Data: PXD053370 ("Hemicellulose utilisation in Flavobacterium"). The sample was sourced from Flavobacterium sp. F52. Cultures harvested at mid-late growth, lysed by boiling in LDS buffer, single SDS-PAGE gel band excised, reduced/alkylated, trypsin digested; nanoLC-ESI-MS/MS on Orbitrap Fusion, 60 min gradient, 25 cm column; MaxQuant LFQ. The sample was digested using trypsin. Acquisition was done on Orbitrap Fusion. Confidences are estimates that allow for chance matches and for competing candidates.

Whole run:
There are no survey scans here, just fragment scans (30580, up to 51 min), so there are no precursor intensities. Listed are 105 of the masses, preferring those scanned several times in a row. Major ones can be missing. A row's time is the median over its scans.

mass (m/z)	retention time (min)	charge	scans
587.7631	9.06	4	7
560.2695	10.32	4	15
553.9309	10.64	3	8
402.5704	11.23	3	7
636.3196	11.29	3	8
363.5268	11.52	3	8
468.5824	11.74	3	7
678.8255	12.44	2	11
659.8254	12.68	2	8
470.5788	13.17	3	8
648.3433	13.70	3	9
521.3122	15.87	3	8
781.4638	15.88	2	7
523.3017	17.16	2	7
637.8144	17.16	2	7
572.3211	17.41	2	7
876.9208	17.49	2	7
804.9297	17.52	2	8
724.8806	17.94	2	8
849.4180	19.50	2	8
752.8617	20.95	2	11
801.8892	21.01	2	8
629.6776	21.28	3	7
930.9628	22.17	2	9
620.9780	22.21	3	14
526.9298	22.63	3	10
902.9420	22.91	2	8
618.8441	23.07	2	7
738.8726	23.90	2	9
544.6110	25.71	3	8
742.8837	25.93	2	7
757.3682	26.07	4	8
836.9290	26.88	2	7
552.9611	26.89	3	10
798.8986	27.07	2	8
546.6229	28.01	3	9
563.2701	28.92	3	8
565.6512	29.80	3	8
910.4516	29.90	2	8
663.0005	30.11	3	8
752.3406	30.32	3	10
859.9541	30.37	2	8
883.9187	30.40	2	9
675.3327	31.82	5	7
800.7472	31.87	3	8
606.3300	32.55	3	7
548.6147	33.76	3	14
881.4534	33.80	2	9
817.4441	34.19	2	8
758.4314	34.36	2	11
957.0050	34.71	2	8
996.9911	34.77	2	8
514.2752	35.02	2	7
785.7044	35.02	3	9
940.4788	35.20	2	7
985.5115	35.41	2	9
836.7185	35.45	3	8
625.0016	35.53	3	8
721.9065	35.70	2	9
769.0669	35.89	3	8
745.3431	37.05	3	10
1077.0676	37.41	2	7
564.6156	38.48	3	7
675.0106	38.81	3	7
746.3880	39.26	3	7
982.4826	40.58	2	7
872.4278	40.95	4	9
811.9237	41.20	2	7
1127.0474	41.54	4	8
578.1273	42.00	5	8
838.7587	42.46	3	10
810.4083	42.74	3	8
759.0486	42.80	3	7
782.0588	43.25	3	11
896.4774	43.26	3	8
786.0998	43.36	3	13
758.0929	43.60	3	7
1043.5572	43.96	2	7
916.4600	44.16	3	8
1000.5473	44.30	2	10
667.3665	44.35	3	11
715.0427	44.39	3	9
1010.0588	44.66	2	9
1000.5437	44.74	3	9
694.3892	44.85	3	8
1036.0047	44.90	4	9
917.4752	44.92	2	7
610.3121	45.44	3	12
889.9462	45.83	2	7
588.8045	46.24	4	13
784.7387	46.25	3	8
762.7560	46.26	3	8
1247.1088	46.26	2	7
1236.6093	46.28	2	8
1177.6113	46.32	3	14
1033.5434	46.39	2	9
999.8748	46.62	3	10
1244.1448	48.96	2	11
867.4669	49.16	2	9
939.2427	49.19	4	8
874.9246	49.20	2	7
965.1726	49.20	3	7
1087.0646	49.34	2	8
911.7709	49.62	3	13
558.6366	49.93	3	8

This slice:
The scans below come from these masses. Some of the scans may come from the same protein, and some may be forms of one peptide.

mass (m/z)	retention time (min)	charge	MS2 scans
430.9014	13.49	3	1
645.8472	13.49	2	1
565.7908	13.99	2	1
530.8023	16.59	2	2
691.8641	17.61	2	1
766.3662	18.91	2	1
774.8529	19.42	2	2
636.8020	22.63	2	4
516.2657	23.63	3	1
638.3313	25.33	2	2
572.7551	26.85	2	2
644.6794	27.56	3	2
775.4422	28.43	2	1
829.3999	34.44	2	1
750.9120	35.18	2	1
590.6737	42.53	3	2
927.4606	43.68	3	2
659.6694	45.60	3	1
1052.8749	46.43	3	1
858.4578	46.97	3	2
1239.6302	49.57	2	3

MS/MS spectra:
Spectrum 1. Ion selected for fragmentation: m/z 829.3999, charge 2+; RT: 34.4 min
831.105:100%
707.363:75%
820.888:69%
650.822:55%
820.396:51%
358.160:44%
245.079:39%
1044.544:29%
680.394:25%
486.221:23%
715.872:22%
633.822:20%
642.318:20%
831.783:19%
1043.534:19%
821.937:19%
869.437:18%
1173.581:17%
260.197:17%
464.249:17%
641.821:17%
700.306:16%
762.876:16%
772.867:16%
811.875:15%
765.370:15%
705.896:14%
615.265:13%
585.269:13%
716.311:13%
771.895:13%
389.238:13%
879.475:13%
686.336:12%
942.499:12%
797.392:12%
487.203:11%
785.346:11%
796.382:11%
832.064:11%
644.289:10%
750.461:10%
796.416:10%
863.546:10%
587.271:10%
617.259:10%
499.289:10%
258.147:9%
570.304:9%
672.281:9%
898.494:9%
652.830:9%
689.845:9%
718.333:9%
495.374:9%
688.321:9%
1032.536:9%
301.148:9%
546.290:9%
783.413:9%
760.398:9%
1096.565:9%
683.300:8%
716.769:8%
Fragment matches:
* 707.36 = y(11)++
* 820.89 = parent-NH3++
* 650.82 = y(10)++
* 820.40 = parent-H2O++
* 358.16 = b(3)
* 245.08 = b(2)
* 680.39 = y(5)
* 486.22 = b(4)
* 642.32 = y(10)-NH3++
* 1043.53 = y(8)
* 260.20 = y(2)
* 641.82 = y(10)-H2O++
* 762.88 = y(12)-H2O++
* 615.27 = b(5)
* 716.31 = b(6)
* 771.90 = y(12)++
* 389.24 = y(3)
* 942.50 = y(7)
* 587.27 = a(5)
Match: DELQETFDKYELK
Confidence: 99%

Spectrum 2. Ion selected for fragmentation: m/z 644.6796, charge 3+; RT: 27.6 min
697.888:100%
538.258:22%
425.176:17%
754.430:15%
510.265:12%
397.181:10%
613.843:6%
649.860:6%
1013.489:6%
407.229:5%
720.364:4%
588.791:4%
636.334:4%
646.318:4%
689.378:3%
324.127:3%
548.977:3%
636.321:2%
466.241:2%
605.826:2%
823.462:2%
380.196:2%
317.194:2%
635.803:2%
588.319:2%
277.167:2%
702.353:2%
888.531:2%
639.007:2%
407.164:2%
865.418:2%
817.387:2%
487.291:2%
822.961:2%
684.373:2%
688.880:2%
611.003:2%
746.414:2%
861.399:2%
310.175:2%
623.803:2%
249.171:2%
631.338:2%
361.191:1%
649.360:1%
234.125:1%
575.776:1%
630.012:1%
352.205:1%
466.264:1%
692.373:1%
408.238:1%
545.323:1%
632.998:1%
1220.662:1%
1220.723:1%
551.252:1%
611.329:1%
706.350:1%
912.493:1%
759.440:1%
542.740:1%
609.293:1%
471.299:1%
Fragment matches:
* 697.89 = y(13)++
* 538.26 = b(5)
* 425.18 = b(4)
* 754.43 = y(14)++
* 510.27 = a(5)
* 397.18 = a(4)
* 613.84 = y(11)++
* 689.38 = y(13)-NH3++
* 324.13 = internal-GEH
* 548.98 = y(15)+++
* 823.46 = y(15)++ M+1
* 317.19 = y(3)
* 639.01 = parent-NH3+++
* 407.16 = b(4)-H2O
* 822.96 = y(15)++
* 684.37 = y(6)-NH3
* 688.88 = y(13)-H2O++
* 649.36 = y(12)++
* 466.26 = internal-PAPTV
* 706.35 = b(7)
* 912.49 = y(8)-NH3
Match: TGEHLPAPTVIDRVEAAR
Confidence: 90%
From: tRNA-dihydrouridine synthase (SAMN02927916_0840, A0ABY0LAK1, Flavobacterium anhuiense)

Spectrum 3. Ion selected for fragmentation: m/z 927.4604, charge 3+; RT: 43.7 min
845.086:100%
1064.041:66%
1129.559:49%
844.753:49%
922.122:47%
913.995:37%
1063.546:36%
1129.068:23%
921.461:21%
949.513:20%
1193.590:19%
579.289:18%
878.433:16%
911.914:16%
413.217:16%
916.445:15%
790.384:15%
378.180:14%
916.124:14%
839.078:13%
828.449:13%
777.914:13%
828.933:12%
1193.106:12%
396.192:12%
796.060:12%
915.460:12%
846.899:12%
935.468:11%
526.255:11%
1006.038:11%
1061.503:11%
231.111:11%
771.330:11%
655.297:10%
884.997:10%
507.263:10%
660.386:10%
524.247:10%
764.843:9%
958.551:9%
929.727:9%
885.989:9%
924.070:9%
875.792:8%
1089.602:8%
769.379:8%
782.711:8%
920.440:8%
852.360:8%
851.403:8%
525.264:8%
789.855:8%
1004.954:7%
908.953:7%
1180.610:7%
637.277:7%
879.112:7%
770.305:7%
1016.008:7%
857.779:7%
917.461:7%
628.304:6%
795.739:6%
Fragment matches:
* 845.09 = y(23)+++ M+1
* 1064.04 = y(20)++ M+1
* 844.75 = y(23)+++
* 1063.55 = y(20)++
* 1129.07 = y(21)++
* 921.46 = parent-H2O+++
* 878.43 = y(24)+++
* 911.91 = b(16)++
* 378.18 = b(3)-H2O
* 828.45 = y(15)++
* 777.91 = y(14)++
* 1193.11 = y(22)++
* 396.19 = b(3)
* 1006.04 = y(19)++
* 231.11 = b(2)-H2O
* 655.30 = b(5)
* 885.00 = y(16)++
* 660.39 = y(6)
* 524.25 = b(4)
* 958.55 = y(9)
* 1089.60 = y(10)
* 789.86 = b(14)++
* 637.28 = b(5)-H2O
* 770.31 = b(6)
* 795.74 = y(22)+++
Match: FTFQMDNAGLTHSQLMNAIELIGTK
Confidence: 90%

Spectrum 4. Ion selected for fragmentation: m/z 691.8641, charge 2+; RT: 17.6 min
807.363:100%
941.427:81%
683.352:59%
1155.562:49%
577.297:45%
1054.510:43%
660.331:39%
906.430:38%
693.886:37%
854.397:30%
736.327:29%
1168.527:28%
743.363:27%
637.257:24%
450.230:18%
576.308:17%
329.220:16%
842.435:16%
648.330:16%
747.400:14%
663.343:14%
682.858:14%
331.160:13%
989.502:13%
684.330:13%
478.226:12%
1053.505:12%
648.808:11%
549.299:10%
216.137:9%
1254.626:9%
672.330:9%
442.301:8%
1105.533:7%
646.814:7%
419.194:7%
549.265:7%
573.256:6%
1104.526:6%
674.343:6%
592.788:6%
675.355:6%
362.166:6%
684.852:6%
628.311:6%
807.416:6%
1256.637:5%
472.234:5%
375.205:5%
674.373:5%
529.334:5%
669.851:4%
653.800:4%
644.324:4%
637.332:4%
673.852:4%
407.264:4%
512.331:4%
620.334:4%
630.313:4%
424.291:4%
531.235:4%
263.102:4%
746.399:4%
Fragment matches:
* 941.43 = y(8)
* 683.35 = parent-NH3++
* 1155.56 = y(10)
* 1054.51 = y(9)
* 854.40 = y(7)
* 576.31 = y(5)
* 329.22 = b(3)
* 682.86 = parent-H2O++
* 1254.63 = y(11)
* 442.30 = b(4)
* 419.19 = y(7)-NH3++
* 807.42 = b(7)
* 529.33 = b(5)
* 424.29 = b(4)-H2O
Match: KVTISYDNSVTR
Confidence: 99%
Likely interfering peptide: SKDFVAVM[Oxidation]DEAR, 2+, precursor 692.33. Ions: b(3) 331.16, b(4) 478.23, b(5) 577.30, y(5) 637.26, b(6) 648.33, y(6) 736.33, b(7) 747.40, y(7) 807.36, y(8) 906.43, y(9) 1053.51, y(10) 1168.53

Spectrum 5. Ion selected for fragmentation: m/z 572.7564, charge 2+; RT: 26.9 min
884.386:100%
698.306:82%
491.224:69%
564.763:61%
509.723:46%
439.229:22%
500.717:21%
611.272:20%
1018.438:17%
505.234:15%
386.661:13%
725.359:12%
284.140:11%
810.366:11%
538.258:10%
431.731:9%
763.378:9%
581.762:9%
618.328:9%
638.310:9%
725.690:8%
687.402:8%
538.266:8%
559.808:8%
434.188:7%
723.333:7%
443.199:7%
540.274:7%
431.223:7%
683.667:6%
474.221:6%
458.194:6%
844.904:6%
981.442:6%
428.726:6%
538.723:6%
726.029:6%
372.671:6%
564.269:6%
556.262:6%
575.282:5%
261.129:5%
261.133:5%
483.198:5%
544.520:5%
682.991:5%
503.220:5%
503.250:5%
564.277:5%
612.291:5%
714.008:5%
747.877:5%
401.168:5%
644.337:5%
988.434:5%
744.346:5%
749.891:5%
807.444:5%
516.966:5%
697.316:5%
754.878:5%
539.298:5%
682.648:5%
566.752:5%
Fragment matches:
* 884.39 = y(7)
* 698.31 = y(6)
* 491.22 = y(8)++
* 439.23 = y(3)
* 611.27 = y(5)
* 434.19 = y(7)-NH3++
* 981.44 = y(8)
Match: YPWSGDYTR
Confidence: 99%
From: Formylglycine-generating sulfatase enzyme (BB050_01059, A0AAC9D035, Flavobacterium anhuiense)

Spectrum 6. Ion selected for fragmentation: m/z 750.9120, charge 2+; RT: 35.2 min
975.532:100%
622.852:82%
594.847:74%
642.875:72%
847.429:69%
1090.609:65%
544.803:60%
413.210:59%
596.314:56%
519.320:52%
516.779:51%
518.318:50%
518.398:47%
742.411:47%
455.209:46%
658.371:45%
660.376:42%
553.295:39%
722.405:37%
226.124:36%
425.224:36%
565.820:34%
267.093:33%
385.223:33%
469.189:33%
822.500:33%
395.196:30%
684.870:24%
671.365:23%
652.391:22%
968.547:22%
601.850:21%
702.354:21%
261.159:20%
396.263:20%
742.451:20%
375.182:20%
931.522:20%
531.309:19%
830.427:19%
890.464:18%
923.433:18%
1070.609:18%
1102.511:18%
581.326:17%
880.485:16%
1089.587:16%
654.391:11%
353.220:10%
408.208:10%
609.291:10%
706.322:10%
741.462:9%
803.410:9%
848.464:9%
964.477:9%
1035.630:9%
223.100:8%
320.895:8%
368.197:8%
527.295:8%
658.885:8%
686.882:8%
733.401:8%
Fragment matches:
* 975.53 = y(8)
* 622.85 = y(11)++
* 847.43 = y(7)
* 544.80 = y(9)++
* 413.21 = b(6)
* 518.32 = y(4)
* 742.41 = parent-NH3++
* 658.37 = y(12)++
* 722.41 = y(14)++
* 395.20 = b(6)-H2O
* 1070.61 = y(9)-H2O
* 654.39 = b(8)
* 686.88 = y(13)++
Match: GAGAGVLKDVDLMVR
Confidence: 99%
From: tRNA-dihydrouridine synthase (SAMN02927916_0840, A0ABY0LAK1, Flavobacterium anhuiense)

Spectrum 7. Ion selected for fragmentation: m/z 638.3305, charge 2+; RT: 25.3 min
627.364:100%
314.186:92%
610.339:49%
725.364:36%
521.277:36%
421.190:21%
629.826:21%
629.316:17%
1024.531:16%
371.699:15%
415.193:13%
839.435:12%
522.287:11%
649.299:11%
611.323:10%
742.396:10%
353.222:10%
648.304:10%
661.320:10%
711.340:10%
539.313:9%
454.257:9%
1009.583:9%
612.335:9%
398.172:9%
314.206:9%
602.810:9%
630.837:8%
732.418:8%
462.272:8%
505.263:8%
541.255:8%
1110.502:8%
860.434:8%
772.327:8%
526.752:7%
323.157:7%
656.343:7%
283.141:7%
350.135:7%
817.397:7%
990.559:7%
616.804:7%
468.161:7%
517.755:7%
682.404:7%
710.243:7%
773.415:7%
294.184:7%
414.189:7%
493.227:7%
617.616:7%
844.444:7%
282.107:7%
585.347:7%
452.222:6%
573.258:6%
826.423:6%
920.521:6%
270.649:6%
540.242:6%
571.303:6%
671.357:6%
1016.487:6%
Fragment matches:
* 627.36 = y(5)
* 314.19 = y(5)++
* 610.34 = y(5)-NH3
* 725.36 = y(6)-NH3
* 521.28 = y(8)++
* 421.19 = b(3)
* 629.83 = parent-NH3++
* 629.32 = parent-H2O++
* 1024.53 = y(8)-NH3
* 371.70 = y(6)++
* 415.19 = internal-WLD
* 649.30 = b(5)
* 742.40 = y(6)
* 602.81 = y(9)++
* 817.40 = b(7)
Match: AYWLDPAQRR
Confidence: 99%
From: Formylglycine-generating sulfatase enzyme (BB050_01059, A0AAC9D035, Flavobacterium anhuiense)

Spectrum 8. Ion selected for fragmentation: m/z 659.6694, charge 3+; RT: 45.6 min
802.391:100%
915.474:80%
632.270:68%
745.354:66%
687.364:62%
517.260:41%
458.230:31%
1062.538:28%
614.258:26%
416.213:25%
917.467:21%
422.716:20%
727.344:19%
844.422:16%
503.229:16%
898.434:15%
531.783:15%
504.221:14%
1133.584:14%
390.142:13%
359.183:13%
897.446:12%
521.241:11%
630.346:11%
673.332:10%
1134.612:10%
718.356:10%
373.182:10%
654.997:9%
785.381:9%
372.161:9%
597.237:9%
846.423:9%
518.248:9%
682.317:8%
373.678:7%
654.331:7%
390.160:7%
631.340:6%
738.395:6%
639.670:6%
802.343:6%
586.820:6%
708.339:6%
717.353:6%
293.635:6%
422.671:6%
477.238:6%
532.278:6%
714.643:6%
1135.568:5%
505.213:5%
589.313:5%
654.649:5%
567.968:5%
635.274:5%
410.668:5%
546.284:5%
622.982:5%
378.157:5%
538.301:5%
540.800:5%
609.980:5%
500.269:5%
Fragment matches:
* 802.39 = y(8)
* 915.47 = b(8)
* 632.27 = b(5)
* 745.35 = b(6)
* 687.36 = y(7)
* 517.26 = y(5)
* 1062.54 = b(9)
* 614.26 = b(5)-H2O
* 416.21 = y(4)
* 727.34 = b(6)-H2O
* 844.42 = b(7)
* 503.23 = internal-IM[Oxidation]NQ
* 898.43 = b(8)-NH3
* 531.78 = y(10)++
* 1133.58 = y(11)
* 390.14 = internal-M[Oxidation]NQ
* 897.45 = b(8)-H2O
* 630.35 = y(6)
* 372.16 = b(3)-H2O
Match: EIM[Oxidation]NQIVAFLDGITGPDK
Confidence: 99%

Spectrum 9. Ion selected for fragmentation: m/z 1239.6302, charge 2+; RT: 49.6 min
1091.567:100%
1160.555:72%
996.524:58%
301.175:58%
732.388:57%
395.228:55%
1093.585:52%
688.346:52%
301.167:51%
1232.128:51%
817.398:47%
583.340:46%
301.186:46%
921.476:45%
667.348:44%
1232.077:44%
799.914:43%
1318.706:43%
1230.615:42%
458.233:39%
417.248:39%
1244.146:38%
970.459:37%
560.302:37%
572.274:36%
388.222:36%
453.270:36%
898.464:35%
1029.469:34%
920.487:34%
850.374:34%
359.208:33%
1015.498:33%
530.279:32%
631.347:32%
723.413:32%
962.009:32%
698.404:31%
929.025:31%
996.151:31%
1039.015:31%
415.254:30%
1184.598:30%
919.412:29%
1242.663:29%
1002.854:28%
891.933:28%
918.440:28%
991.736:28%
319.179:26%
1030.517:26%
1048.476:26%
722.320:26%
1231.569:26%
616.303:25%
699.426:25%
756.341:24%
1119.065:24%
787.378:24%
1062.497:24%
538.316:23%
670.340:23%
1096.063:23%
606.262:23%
Fragment matches:
* 1091.57 = y(11)
* 1160.56 = b(11)
* 732.39 = y(8)
* 688.35 = b(7)
* 817.40 = b(8)
* 301.19 = y(3)
* 1318.71 = y(13)
* 1230.62 = parent-H2O++
* 560.30 = y(6)
* 388.22 = y(4)
* 1029.47 = b(10)-H2O
* 530.28 = b(5)
* 631.35 = y(7)
* 918.44 = b(9)
* 670.34 = b(7)-H2O
Match: IELSSSAETEINLPYVTATASGPK
Confidence: 90%

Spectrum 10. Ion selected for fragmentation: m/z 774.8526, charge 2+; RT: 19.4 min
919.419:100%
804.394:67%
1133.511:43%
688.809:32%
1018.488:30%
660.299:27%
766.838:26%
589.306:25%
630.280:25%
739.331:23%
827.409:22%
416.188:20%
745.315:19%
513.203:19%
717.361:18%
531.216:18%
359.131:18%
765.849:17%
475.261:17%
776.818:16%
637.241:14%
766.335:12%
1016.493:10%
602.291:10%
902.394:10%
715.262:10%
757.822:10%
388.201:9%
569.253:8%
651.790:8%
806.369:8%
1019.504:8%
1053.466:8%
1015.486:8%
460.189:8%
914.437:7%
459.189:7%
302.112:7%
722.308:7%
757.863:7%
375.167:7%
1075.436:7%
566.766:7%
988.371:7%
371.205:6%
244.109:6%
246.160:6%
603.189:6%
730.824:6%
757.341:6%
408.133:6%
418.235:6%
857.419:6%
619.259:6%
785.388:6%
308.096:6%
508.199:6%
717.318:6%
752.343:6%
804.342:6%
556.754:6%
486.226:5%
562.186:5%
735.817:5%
Fragment matches:
* 919.42 = y(9)
* 804.39 = y(8)
* 1133.51 = y(11)
* 688.81 = y(13)++
* 1018.49 = y(10)
* 660.30 = y(12)++
* 589.31 = y(6)
* 630.28 = b(6)
* 739.33 = y(14)++
* 416.19 = b(4)
* 745.32 = b(7)
* 513.20 = b(5)-H2O
* 717.36 = y(7)
* 531.22 = b(5)
* 359.13 = internal-GWD
* 765.85 = parent-H2O++
* 475.26 = y(5)
* 766.34 = parent-NH3++
* 602.29 = a(6)
* 902.39 = y(9)-NH3
* 651.79 = y(12)-NH3++
* 302.11 = internal-WD
* 244.11 = internal-GW
* 730.82 = y(14)-NH3++
* 418.24 = y(4)
* 717.32 = a(7)
Match: ATGWDVDSQNGTAAR
Confidence: 99%
From: Formylglycine-generating sulfatase enzyme (BB050_01059, A0AAC9D035, Flavobacterium anhuiense)

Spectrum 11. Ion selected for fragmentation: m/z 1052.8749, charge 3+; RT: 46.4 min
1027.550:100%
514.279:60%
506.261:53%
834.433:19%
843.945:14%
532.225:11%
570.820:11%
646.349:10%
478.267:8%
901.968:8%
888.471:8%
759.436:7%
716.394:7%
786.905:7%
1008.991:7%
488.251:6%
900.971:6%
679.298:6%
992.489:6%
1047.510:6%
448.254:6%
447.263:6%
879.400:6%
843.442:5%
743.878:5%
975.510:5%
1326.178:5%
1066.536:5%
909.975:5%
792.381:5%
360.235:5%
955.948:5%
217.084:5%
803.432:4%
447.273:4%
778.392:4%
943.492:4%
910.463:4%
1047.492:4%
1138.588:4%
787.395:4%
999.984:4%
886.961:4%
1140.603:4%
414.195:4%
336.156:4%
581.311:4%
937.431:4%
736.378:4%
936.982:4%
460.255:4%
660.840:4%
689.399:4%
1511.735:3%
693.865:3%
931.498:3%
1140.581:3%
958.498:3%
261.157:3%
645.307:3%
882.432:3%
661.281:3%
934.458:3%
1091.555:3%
Fragment matches:
* 1027.55 = y(10)
* 514.28 = y(10)++
* 506.26 = b(5)
* 570.82 = y(11)++
* 646.35 = y(6)
* 478.27 = a(5)
* 759.44 = y(7)
* 716.39 = b(7)
* 488.25 = b(5)-H2O
* 900.97 = y(17)-H2O++
* 447.26 = y(4)
* 975.51 = b(10)
* 1326.18 = y(25)++
* 909.98 = y(17)++
* 803.43 = b(8)
* 1138.59 = b(11)
* 336.16 = b(3)
* 736.38 = y(14)++
* 261.16 = y(2)
* 1091.56 = y(20)++
Match: SFTGLPLSTAYSIFSISEDIPGNIQASVNK
Confidence: 90%

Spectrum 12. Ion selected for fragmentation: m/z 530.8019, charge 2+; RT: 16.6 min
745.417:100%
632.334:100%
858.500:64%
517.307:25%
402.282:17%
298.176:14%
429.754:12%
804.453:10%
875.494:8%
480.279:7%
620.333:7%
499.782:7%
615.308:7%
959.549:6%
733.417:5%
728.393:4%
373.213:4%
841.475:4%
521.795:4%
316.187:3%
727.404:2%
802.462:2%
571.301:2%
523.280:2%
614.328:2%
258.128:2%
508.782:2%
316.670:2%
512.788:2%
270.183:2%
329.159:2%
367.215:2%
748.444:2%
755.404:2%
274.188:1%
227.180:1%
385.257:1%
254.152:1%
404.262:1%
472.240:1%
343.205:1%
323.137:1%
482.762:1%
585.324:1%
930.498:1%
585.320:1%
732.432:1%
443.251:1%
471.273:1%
Fragment matches:
* 745.42 = y(6)
* 632.33 = y(5)
* 858.50 = y(7)
* 517.31 = y(4)
* 402.28 = y(3)
* 298.18 = b(3)-H2O
* 429.75 = y(7)++
* 480.28 = y(8)++
* 615.31 = y(5)-NH3
* 959.55 = y(8)
* 728.39 = y(6)-NH3
* 373.21 = y(6)++
* 841.48 = y(7)-NH3
* 521.80 = parent-H2O++
* 316.19 = b(3)
* 727.40 = y(6)-H2O
* 614.33 = y(5)-H2O
* 316.67 = y(5)++
* 274.19 = y(2)
* 385.26 = y(3)-NH3
* 472.24 = internal-IDDK
* 443.25 = internal-TLID
* 471.27 = y(8)-H2O++
Match: TTLIDDKVR
Confidence: 99%
From: Formylglycine-generating sulfatase enzyme (BB050_01059, A0AAC9D035, Flavobacterium anhuiense)

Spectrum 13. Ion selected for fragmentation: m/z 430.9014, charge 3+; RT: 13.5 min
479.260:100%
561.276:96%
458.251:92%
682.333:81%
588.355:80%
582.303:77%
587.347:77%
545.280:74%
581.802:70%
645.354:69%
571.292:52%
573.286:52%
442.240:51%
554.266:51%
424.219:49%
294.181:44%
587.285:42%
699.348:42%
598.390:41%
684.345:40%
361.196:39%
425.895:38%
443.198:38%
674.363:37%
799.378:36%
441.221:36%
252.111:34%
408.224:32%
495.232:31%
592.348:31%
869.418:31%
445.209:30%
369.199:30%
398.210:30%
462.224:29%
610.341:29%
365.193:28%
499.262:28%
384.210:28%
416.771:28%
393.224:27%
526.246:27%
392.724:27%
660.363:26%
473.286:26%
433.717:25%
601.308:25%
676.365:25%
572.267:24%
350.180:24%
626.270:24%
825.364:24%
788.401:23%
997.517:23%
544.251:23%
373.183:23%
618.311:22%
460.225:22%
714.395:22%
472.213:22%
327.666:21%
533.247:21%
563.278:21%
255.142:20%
Fragment matches:
* 479.26 = y(4)
* 682.33 = b(6)-NH3
* 582.30 = y(10)++ M+1
* 581.80 = y(10)++
* 571.29 = b(5)
* 573.29 = y(10)-NH3++
* 442.24 = b(8)++
* 554.27 = b(5)-NH3
* 294.18 = y(2)
* 699.35 = b(6)
* 443.20 = internal-NRGD
* 408.22 = y(3)
* 592.35 = y(5)
* 398.21 = b(7)-NH3++
* 499.26 = b(9)++
* 350.18 = b(6)++
* 997.52 = b(9)
Match: KNRGDQLANFK
Confidence: 99%
From: Formylglycine-generating sulfatase enzyme (BB050_01059, A0AAC9D035, Flavobacterium anhuiense)
Likely interfering peptide: GDKGHMQAPNHSPWR, 4+, precursor 430.20. Ions: y(2) 361.20, y(3) 458.25, b(5) 495.23, y(4) 545.28, b(6) 626.27, b(8) 825.36

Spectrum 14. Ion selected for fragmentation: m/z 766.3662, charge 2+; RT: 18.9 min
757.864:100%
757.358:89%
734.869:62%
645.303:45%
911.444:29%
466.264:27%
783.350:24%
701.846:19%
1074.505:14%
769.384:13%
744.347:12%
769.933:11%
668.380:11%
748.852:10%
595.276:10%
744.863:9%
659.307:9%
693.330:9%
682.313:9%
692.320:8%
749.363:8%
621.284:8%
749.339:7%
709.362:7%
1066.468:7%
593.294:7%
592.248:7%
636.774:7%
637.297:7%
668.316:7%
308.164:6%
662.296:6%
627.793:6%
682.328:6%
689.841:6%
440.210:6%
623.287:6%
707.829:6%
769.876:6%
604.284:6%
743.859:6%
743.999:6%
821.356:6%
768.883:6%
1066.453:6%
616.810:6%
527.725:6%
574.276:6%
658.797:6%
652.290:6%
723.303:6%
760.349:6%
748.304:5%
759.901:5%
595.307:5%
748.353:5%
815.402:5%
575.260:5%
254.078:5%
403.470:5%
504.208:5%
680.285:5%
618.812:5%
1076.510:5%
Fragment matches:
* 757.86 = parent-H2O++ M+1
* 757.36 = parent-H2O++
* 645.30 = y(11)++
* 911.44 = y(8)
* 466.26 = y(4)
* 783.35 = y(7)
* 701.85 = y(12)++
* 1074.51 = y(9)
* 693.33 = y(12)-NH3++
* 621.28 = b(5)
* 1066.47 = b(9)
* 593.29 = a(5)
* 668.32 = y(6)
* 440.21 = b(4)-H2O
Match: ELTNYKDSDFTAK
Confidence: 99%

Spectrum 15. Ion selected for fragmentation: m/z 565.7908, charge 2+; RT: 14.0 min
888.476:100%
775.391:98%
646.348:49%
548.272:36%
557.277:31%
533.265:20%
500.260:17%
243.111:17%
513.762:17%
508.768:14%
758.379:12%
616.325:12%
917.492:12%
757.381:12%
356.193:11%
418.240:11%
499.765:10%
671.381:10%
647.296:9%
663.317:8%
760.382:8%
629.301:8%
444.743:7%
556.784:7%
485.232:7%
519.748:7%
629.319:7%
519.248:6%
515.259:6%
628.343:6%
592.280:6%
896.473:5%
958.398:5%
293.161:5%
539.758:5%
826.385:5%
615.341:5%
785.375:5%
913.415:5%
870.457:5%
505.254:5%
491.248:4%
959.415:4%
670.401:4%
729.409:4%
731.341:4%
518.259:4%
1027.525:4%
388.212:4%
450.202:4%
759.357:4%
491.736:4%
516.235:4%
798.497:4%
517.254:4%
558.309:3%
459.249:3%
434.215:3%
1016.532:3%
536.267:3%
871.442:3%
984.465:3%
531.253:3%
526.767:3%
Fragment matches:
* 888.48 = y(7)
* 775.39 = y(6)
* 646.35 = y(5)
* 557.28 = parent-NH3++
* 533.27 = y(4)
* 500.26 = y(8)-NH3++
* 243.11 = b(2)
* 508.77 = y(8)++
* 757.38 = y(6)-H2O
* 356.19 = b(3)
* 418.24 = y(3)
* 499.77 = y(8)-H2O++
* 444.74 = y(7)++
* 556.78 = parent-H2O++
* 485.23 = b(4)
* 629.32 = y(5)-NH3
* 515.26 = y(4)-H2O
* 628.34 = y(5)-H2O
* 870.46 = y(7)-H2O
* 516.24 = y(4)-NH3
* 1016.53 = y(8)
* 871.44 = y(7)-NH3
* 984.47 = b(8)
Match: NQLELDRDK
Confidence: 99%

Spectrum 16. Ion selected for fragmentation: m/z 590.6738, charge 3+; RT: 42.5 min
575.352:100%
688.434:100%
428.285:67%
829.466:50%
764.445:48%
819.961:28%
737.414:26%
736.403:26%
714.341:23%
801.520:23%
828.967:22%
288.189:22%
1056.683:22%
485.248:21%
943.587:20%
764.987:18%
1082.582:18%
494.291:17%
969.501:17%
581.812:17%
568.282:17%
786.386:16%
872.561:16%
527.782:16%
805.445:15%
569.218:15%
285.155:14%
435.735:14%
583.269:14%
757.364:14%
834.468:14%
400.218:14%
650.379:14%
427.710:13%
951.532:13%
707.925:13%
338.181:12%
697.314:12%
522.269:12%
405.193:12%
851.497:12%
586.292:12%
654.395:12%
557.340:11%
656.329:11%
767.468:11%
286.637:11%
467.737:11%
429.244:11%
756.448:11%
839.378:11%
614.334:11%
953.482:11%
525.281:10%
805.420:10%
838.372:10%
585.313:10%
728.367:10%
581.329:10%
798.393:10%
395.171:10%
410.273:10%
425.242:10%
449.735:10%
Fragment matches:
* 575.35 = y(5)
* 688.43 = y(6)
* 428.29 = y(4)
* 764.45 = y(14)++
* 819.96 = y(15)-H2O++
* 714.34 = b(6)
* 801.52 = y(7)
* 828.97 = y(15)++
* 1056.68 = y(10)
* 485.25 = b(9)++
* 943.59 = y(9)
* 1082.58 = b(10)
* 969.50 = b(9)
* 872.56 = y(8)
* 569.22 = b(5)-NH3
* 697.31 = b(6)-NH3
* 410.27 = y(4)-H2O
* 449.74 = b(8)++
Match: IENNDKLAALLFPALK
Confidence: 99%

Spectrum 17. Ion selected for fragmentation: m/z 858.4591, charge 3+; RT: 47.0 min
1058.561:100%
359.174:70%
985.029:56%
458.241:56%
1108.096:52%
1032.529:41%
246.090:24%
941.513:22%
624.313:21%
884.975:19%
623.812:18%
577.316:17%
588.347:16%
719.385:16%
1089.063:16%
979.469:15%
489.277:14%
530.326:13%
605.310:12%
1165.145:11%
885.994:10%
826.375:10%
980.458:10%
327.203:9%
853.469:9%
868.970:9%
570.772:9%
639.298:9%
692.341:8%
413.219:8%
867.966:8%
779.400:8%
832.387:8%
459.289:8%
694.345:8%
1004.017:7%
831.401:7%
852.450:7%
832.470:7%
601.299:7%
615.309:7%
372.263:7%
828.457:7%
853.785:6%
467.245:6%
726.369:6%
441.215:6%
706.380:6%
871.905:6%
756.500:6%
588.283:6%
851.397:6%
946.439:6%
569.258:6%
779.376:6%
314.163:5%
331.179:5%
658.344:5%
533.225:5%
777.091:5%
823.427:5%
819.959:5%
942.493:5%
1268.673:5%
Fragment matches:
* 1058.56 = y(19)++
* 359.17 = b(3)
* 985.03 = y(18)++
* 458.24 = b(4)
* 1108.10 = y(20)++
* 246.09 = b(2)
* 941.51 = y(17)++
* 884.98 = y(16)++
* 577.32 = a(5)
* 530.33 = y(5)
* 605.31 = b(5)
* 327.20 = internal-NIV
* 692.34 = b(6)
* 459.29 = y(4)
* 852.45 = parent-H2O+++
* 372.26 = y(3)
* 441.22 = b(4)-NH3
* 756.50 = y(7)
* 588.28 = b(5)-NH3
* 331.18 = a(3)
Match: MNIVFSLDQIQEAAEQIIASKPK
Confidence: 90%

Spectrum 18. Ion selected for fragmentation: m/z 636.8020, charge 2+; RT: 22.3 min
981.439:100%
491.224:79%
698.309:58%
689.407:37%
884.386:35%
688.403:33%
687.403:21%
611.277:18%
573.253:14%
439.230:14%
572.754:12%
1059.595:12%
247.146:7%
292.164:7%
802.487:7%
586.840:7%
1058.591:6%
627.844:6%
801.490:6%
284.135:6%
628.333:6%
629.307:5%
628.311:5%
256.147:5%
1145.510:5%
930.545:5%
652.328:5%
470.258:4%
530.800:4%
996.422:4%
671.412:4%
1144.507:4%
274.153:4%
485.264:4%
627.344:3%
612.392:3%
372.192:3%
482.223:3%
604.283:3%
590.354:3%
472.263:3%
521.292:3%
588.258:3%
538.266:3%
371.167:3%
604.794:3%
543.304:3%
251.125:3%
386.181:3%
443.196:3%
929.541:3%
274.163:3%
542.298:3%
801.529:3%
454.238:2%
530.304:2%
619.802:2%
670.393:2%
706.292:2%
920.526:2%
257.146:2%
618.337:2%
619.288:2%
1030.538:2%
Against scan 5, this peptide measures about 128.09 Da heavier. The peaks in common include that scan's y(3), y(5), y(6), y(7), y(8) and y(8)++.
Fragment matches:
* 981.44 = y(8)
* 491.22 = y(8)++
* 698.31 = y(6)
* 884.39 = y(7)
* 611.28 = y(5)
* 573.25 = y(9)++ M+1
* 439.23 = y(3)
* 572.75 = y(9)++
* 292.16 = b(2)
* 1145.51 = y(9) M+1
* 1144.51 = y(9)
* 274.15 = b(2)-H2O
* 372.19 = b(3)-NH3
* 482.22 = y(8)-H2O++
Match: KYPWSGDYTR
Confidence: 99%
From: Formylglycine-generating sulfatase enzyme (BB050_01059, A0AAC9D035, Flavobacterium anhuiense)

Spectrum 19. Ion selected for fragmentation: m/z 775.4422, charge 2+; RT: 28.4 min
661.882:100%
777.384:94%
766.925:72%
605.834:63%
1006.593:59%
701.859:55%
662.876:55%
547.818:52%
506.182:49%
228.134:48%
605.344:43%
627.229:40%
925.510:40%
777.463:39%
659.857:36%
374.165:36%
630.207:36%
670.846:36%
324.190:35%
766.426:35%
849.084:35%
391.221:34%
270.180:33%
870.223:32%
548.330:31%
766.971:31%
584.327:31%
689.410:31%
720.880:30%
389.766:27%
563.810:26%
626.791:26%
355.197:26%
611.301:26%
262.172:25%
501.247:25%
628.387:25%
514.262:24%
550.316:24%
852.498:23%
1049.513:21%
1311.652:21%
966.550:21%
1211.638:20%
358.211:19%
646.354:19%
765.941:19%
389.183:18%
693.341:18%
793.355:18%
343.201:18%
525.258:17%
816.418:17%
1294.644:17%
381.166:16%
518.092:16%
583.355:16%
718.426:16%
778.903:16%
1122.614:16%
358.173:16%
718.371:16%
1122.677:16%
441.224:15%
Fragment matches:
* 661.88 = y(11)++
* 766.93 = parent-NH3++
* 547.82 = y(9)++
* 228.13 = b(2)
* 605.34 = y(10)++
* 925.51 = b(8)
* 324.19 = b(3)-NH3
* 852.50 = y(7)
* 966.55 = y(8)
* 718.43 = y(12)++
* 358.17 = internal-DKN
Match: NLIDKNNISHLIR
Confidence: 99%

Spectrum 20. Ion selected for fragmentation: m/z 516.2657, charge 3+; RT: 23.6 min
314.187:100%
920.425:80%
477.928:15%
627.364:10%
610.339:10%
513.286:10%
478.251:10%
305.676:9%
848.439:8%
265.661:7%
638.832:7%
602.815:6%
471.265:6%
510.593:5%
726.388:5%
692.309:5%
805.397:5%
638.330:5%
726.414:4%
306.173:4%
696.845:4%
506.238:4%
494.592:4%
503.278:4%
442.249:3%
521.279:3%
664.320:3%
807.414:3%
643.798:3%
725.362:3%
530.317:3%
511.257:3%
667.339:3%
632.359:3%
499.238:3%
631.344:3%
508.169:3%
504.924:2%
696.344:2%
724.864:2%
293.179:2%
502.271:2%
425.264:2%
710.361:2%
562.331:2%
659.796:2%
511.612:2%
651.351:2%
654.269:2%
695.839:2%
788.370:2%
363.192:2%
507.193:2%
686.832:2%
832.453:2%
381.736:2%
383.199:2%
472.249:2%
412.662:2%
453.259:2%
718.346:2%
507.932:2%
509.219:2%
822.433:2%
Relative to scan 7, the neutral mass is about 271.13 Da heavier. The peaks in common include scan 7's y(5), y(5)++, y(8)++ and y(9)++. Moved by the same mass: that scan's b(3) to 692.31 (b(5) here), b(5) to 920.43 (b(7) here).
Fragment matches:
* 314.19 = y(5)++
* 920.43 = b(7)
* 627.36 = y(5)
* 610.34 = y(5)-NH3
* 513.29 = y(4)-NH3
* 305.68 = y(5)-NH3++
* 265.66 = y(4)++
* 638.83 = y(10)++ M+1
* 602.82 = y(9)++
* 510.59 = parent-NH3+++
* 692.31 = b(5)
* 805.40 = b(6)
* 638.33 = y(10)++
* 506.24 = b(4)
* 442.25 = y(3)-NH3
* 521.28 = y(8)++
* 664.32 = a(5)
* 725.36 = y(6)-NH3
* 530.32 = y(4)
* 788.37 = b(6)-NH3
* 363.19 = y(6)-NH3++
* 686.83 = b(11)++
* 453.26 = internal-PAQR
Match: DRAYWLDPAQRR
Confidence: 99%
From: Formylglycine-generating sulfatase enzyme (BB050_01059, A0AAC9D035, Flavobacterium anhuiense)

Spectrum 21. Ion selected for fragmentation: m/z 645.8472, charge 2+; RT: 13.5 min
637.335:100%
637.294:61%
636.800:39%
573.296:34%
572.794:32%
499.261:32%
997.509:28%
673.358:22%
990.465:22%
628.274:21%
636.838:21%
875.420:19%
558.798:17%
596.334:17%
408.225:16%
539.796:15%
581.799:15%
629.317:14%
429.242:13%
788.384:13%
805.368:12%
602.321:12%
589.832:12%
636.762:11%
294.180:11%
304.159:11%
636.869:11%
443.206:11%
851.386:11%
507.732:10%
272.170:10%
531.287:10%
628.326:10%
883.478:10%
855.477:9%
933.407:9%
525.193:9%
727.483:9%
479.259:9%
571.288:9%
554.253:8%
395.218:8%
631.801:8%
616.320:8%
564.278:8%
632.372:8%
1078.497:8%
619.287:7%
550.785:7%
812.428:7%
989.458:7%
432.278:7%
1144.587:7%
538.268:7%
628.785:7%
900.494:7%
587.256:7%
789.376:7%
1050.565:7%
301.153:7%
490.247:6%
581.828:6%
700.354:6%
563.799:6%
The same neutral mass as scan 13, at another charge and at about the same time. The peaks in common include that scan's b(5), b(9), b(9)++, y(2), y(3), y(4) and y(10)++.
Fragment matches:
* 637.34 = parent-NH3++
* 573.30 = y(10)-NH3++
* 572.79 = b(10)++
* 499.26 = b(9)++
* 997.51 = b(9)
* 636.84 = parent-H2O++
* 875.42 = y(8)-NH3
* 408.23 = y(3)
* 581.80 = y(10)++
* 294.18 = y(2)
* 883.48 = b(8)
* 855.48 = a(8)
* 479.26 = y(4)
* 571.29 = b(5)
* 564.28 = b(10)-NH3++
* 812.43 = b(7)
* 1144.59 = b(10)
* 490.25 = b(9)-H2O++
* 563.80 = b(10)-H2O++
Match: KNRGDQLANFK
Confidence: 99%
From: Formylglycine-generating sulfatase enzyme (BB050_01059, A0AAC9D035, Flavobacterium anhuiense)
Likely interfering peptide: VNSNSDAANLER, 2+, precursor 645.31. Ions: y(2) 304.16, y(4) 531.29, y(5) 602.32, y(6) 673.36, y(7) 788.38, y(9) 989.46

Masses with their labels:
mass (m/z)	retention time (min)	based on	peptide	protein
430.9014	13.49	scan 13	KNRGDQLANFK	Formylglycine-generating sulfatase enzyme (A0AAC9D035)
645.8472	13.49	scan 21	KNRGDQLANFK	Formylglycine-generating sulfatase enzyme (A0AAC9D035)
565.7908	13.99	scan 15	NQLELDRDK	-
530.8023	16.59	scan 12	TTLIDDKVR	Formylglycine-generating sulfatase enzyme (A0AAC9D035)
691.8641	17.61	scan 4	KVTISYDNSVTR	-
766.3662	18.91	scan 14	ELTNYKDSDFTAK	-
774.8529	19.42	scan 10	ATGWDVDSQNGTAAR	Formylglycine-generating sulfatase enzyme (A0AAC9D035)
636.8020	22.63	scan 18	KYPWSGDYTR	Formylglycine-generating sulfatase enzyme (A0AAC9D035)
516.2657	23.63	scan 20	DRAYWLDPAQRR	Formylglycine-generating sulfatase enzyme (A0AAC9D035)
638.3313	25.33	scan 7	AYWLDPAQRR	Formylglycine-generating sulfatase enzyme (A0AAC9D035)
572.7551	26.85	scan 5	YPWSGDYTR	Formylglycine-generating sulfatase enzyme (A0AAC9D035)
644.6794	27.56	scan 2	TGEHLPAPTVIDRVEAAR	tRNA-dihydrouridine synthase (A0ABY0LAK1)
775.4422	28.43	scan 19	NLIDKNNISHLIR	-
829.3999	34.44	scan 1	DELQETFDKYELK	-
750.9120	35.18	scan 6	GAGAGVLKDVDLMVR	tRNA-dihydrouridine synthase (A0ABY0LAK1)
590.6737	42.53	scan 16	IENNDKLAALLFPALK	-
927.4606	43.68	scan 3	FTFQMDNAGLTHSQLMNAIELIGTK	-
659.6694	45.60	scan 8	EIM[Oxidation]NQIVAFLDGITGPDK	-
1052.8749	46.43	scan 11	SFTGLPLSTAYSIFSISEDIPGNIQASVNK	-
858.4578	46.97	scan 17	MNIVFSLDQIQEAAEQIIASKPK	-
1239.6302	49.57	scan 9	IELSSSAETEINLPYVTATASGPK	-

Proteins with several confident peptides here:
- Scans 2 and 6: 2 peptides of tRNA-dihydrouridine synthase (SAMN02927916_0840, A0ABY0LAK1, Flavobacterium anhuiense). These scans cover residues 136-150 and 272-289 of its 355 residues.
- Scans 5, 7, 10, 12, 13, 18, 20 and 21: 7 peptides of Formylglycine-generating sulfatase enzyme (BB050_01059, A0AAC9D035, Flavobacterium anhuiense). These scans cover residues 36-50, 295-304, 309-319, 501-509 and 518-529 of its 561 residues.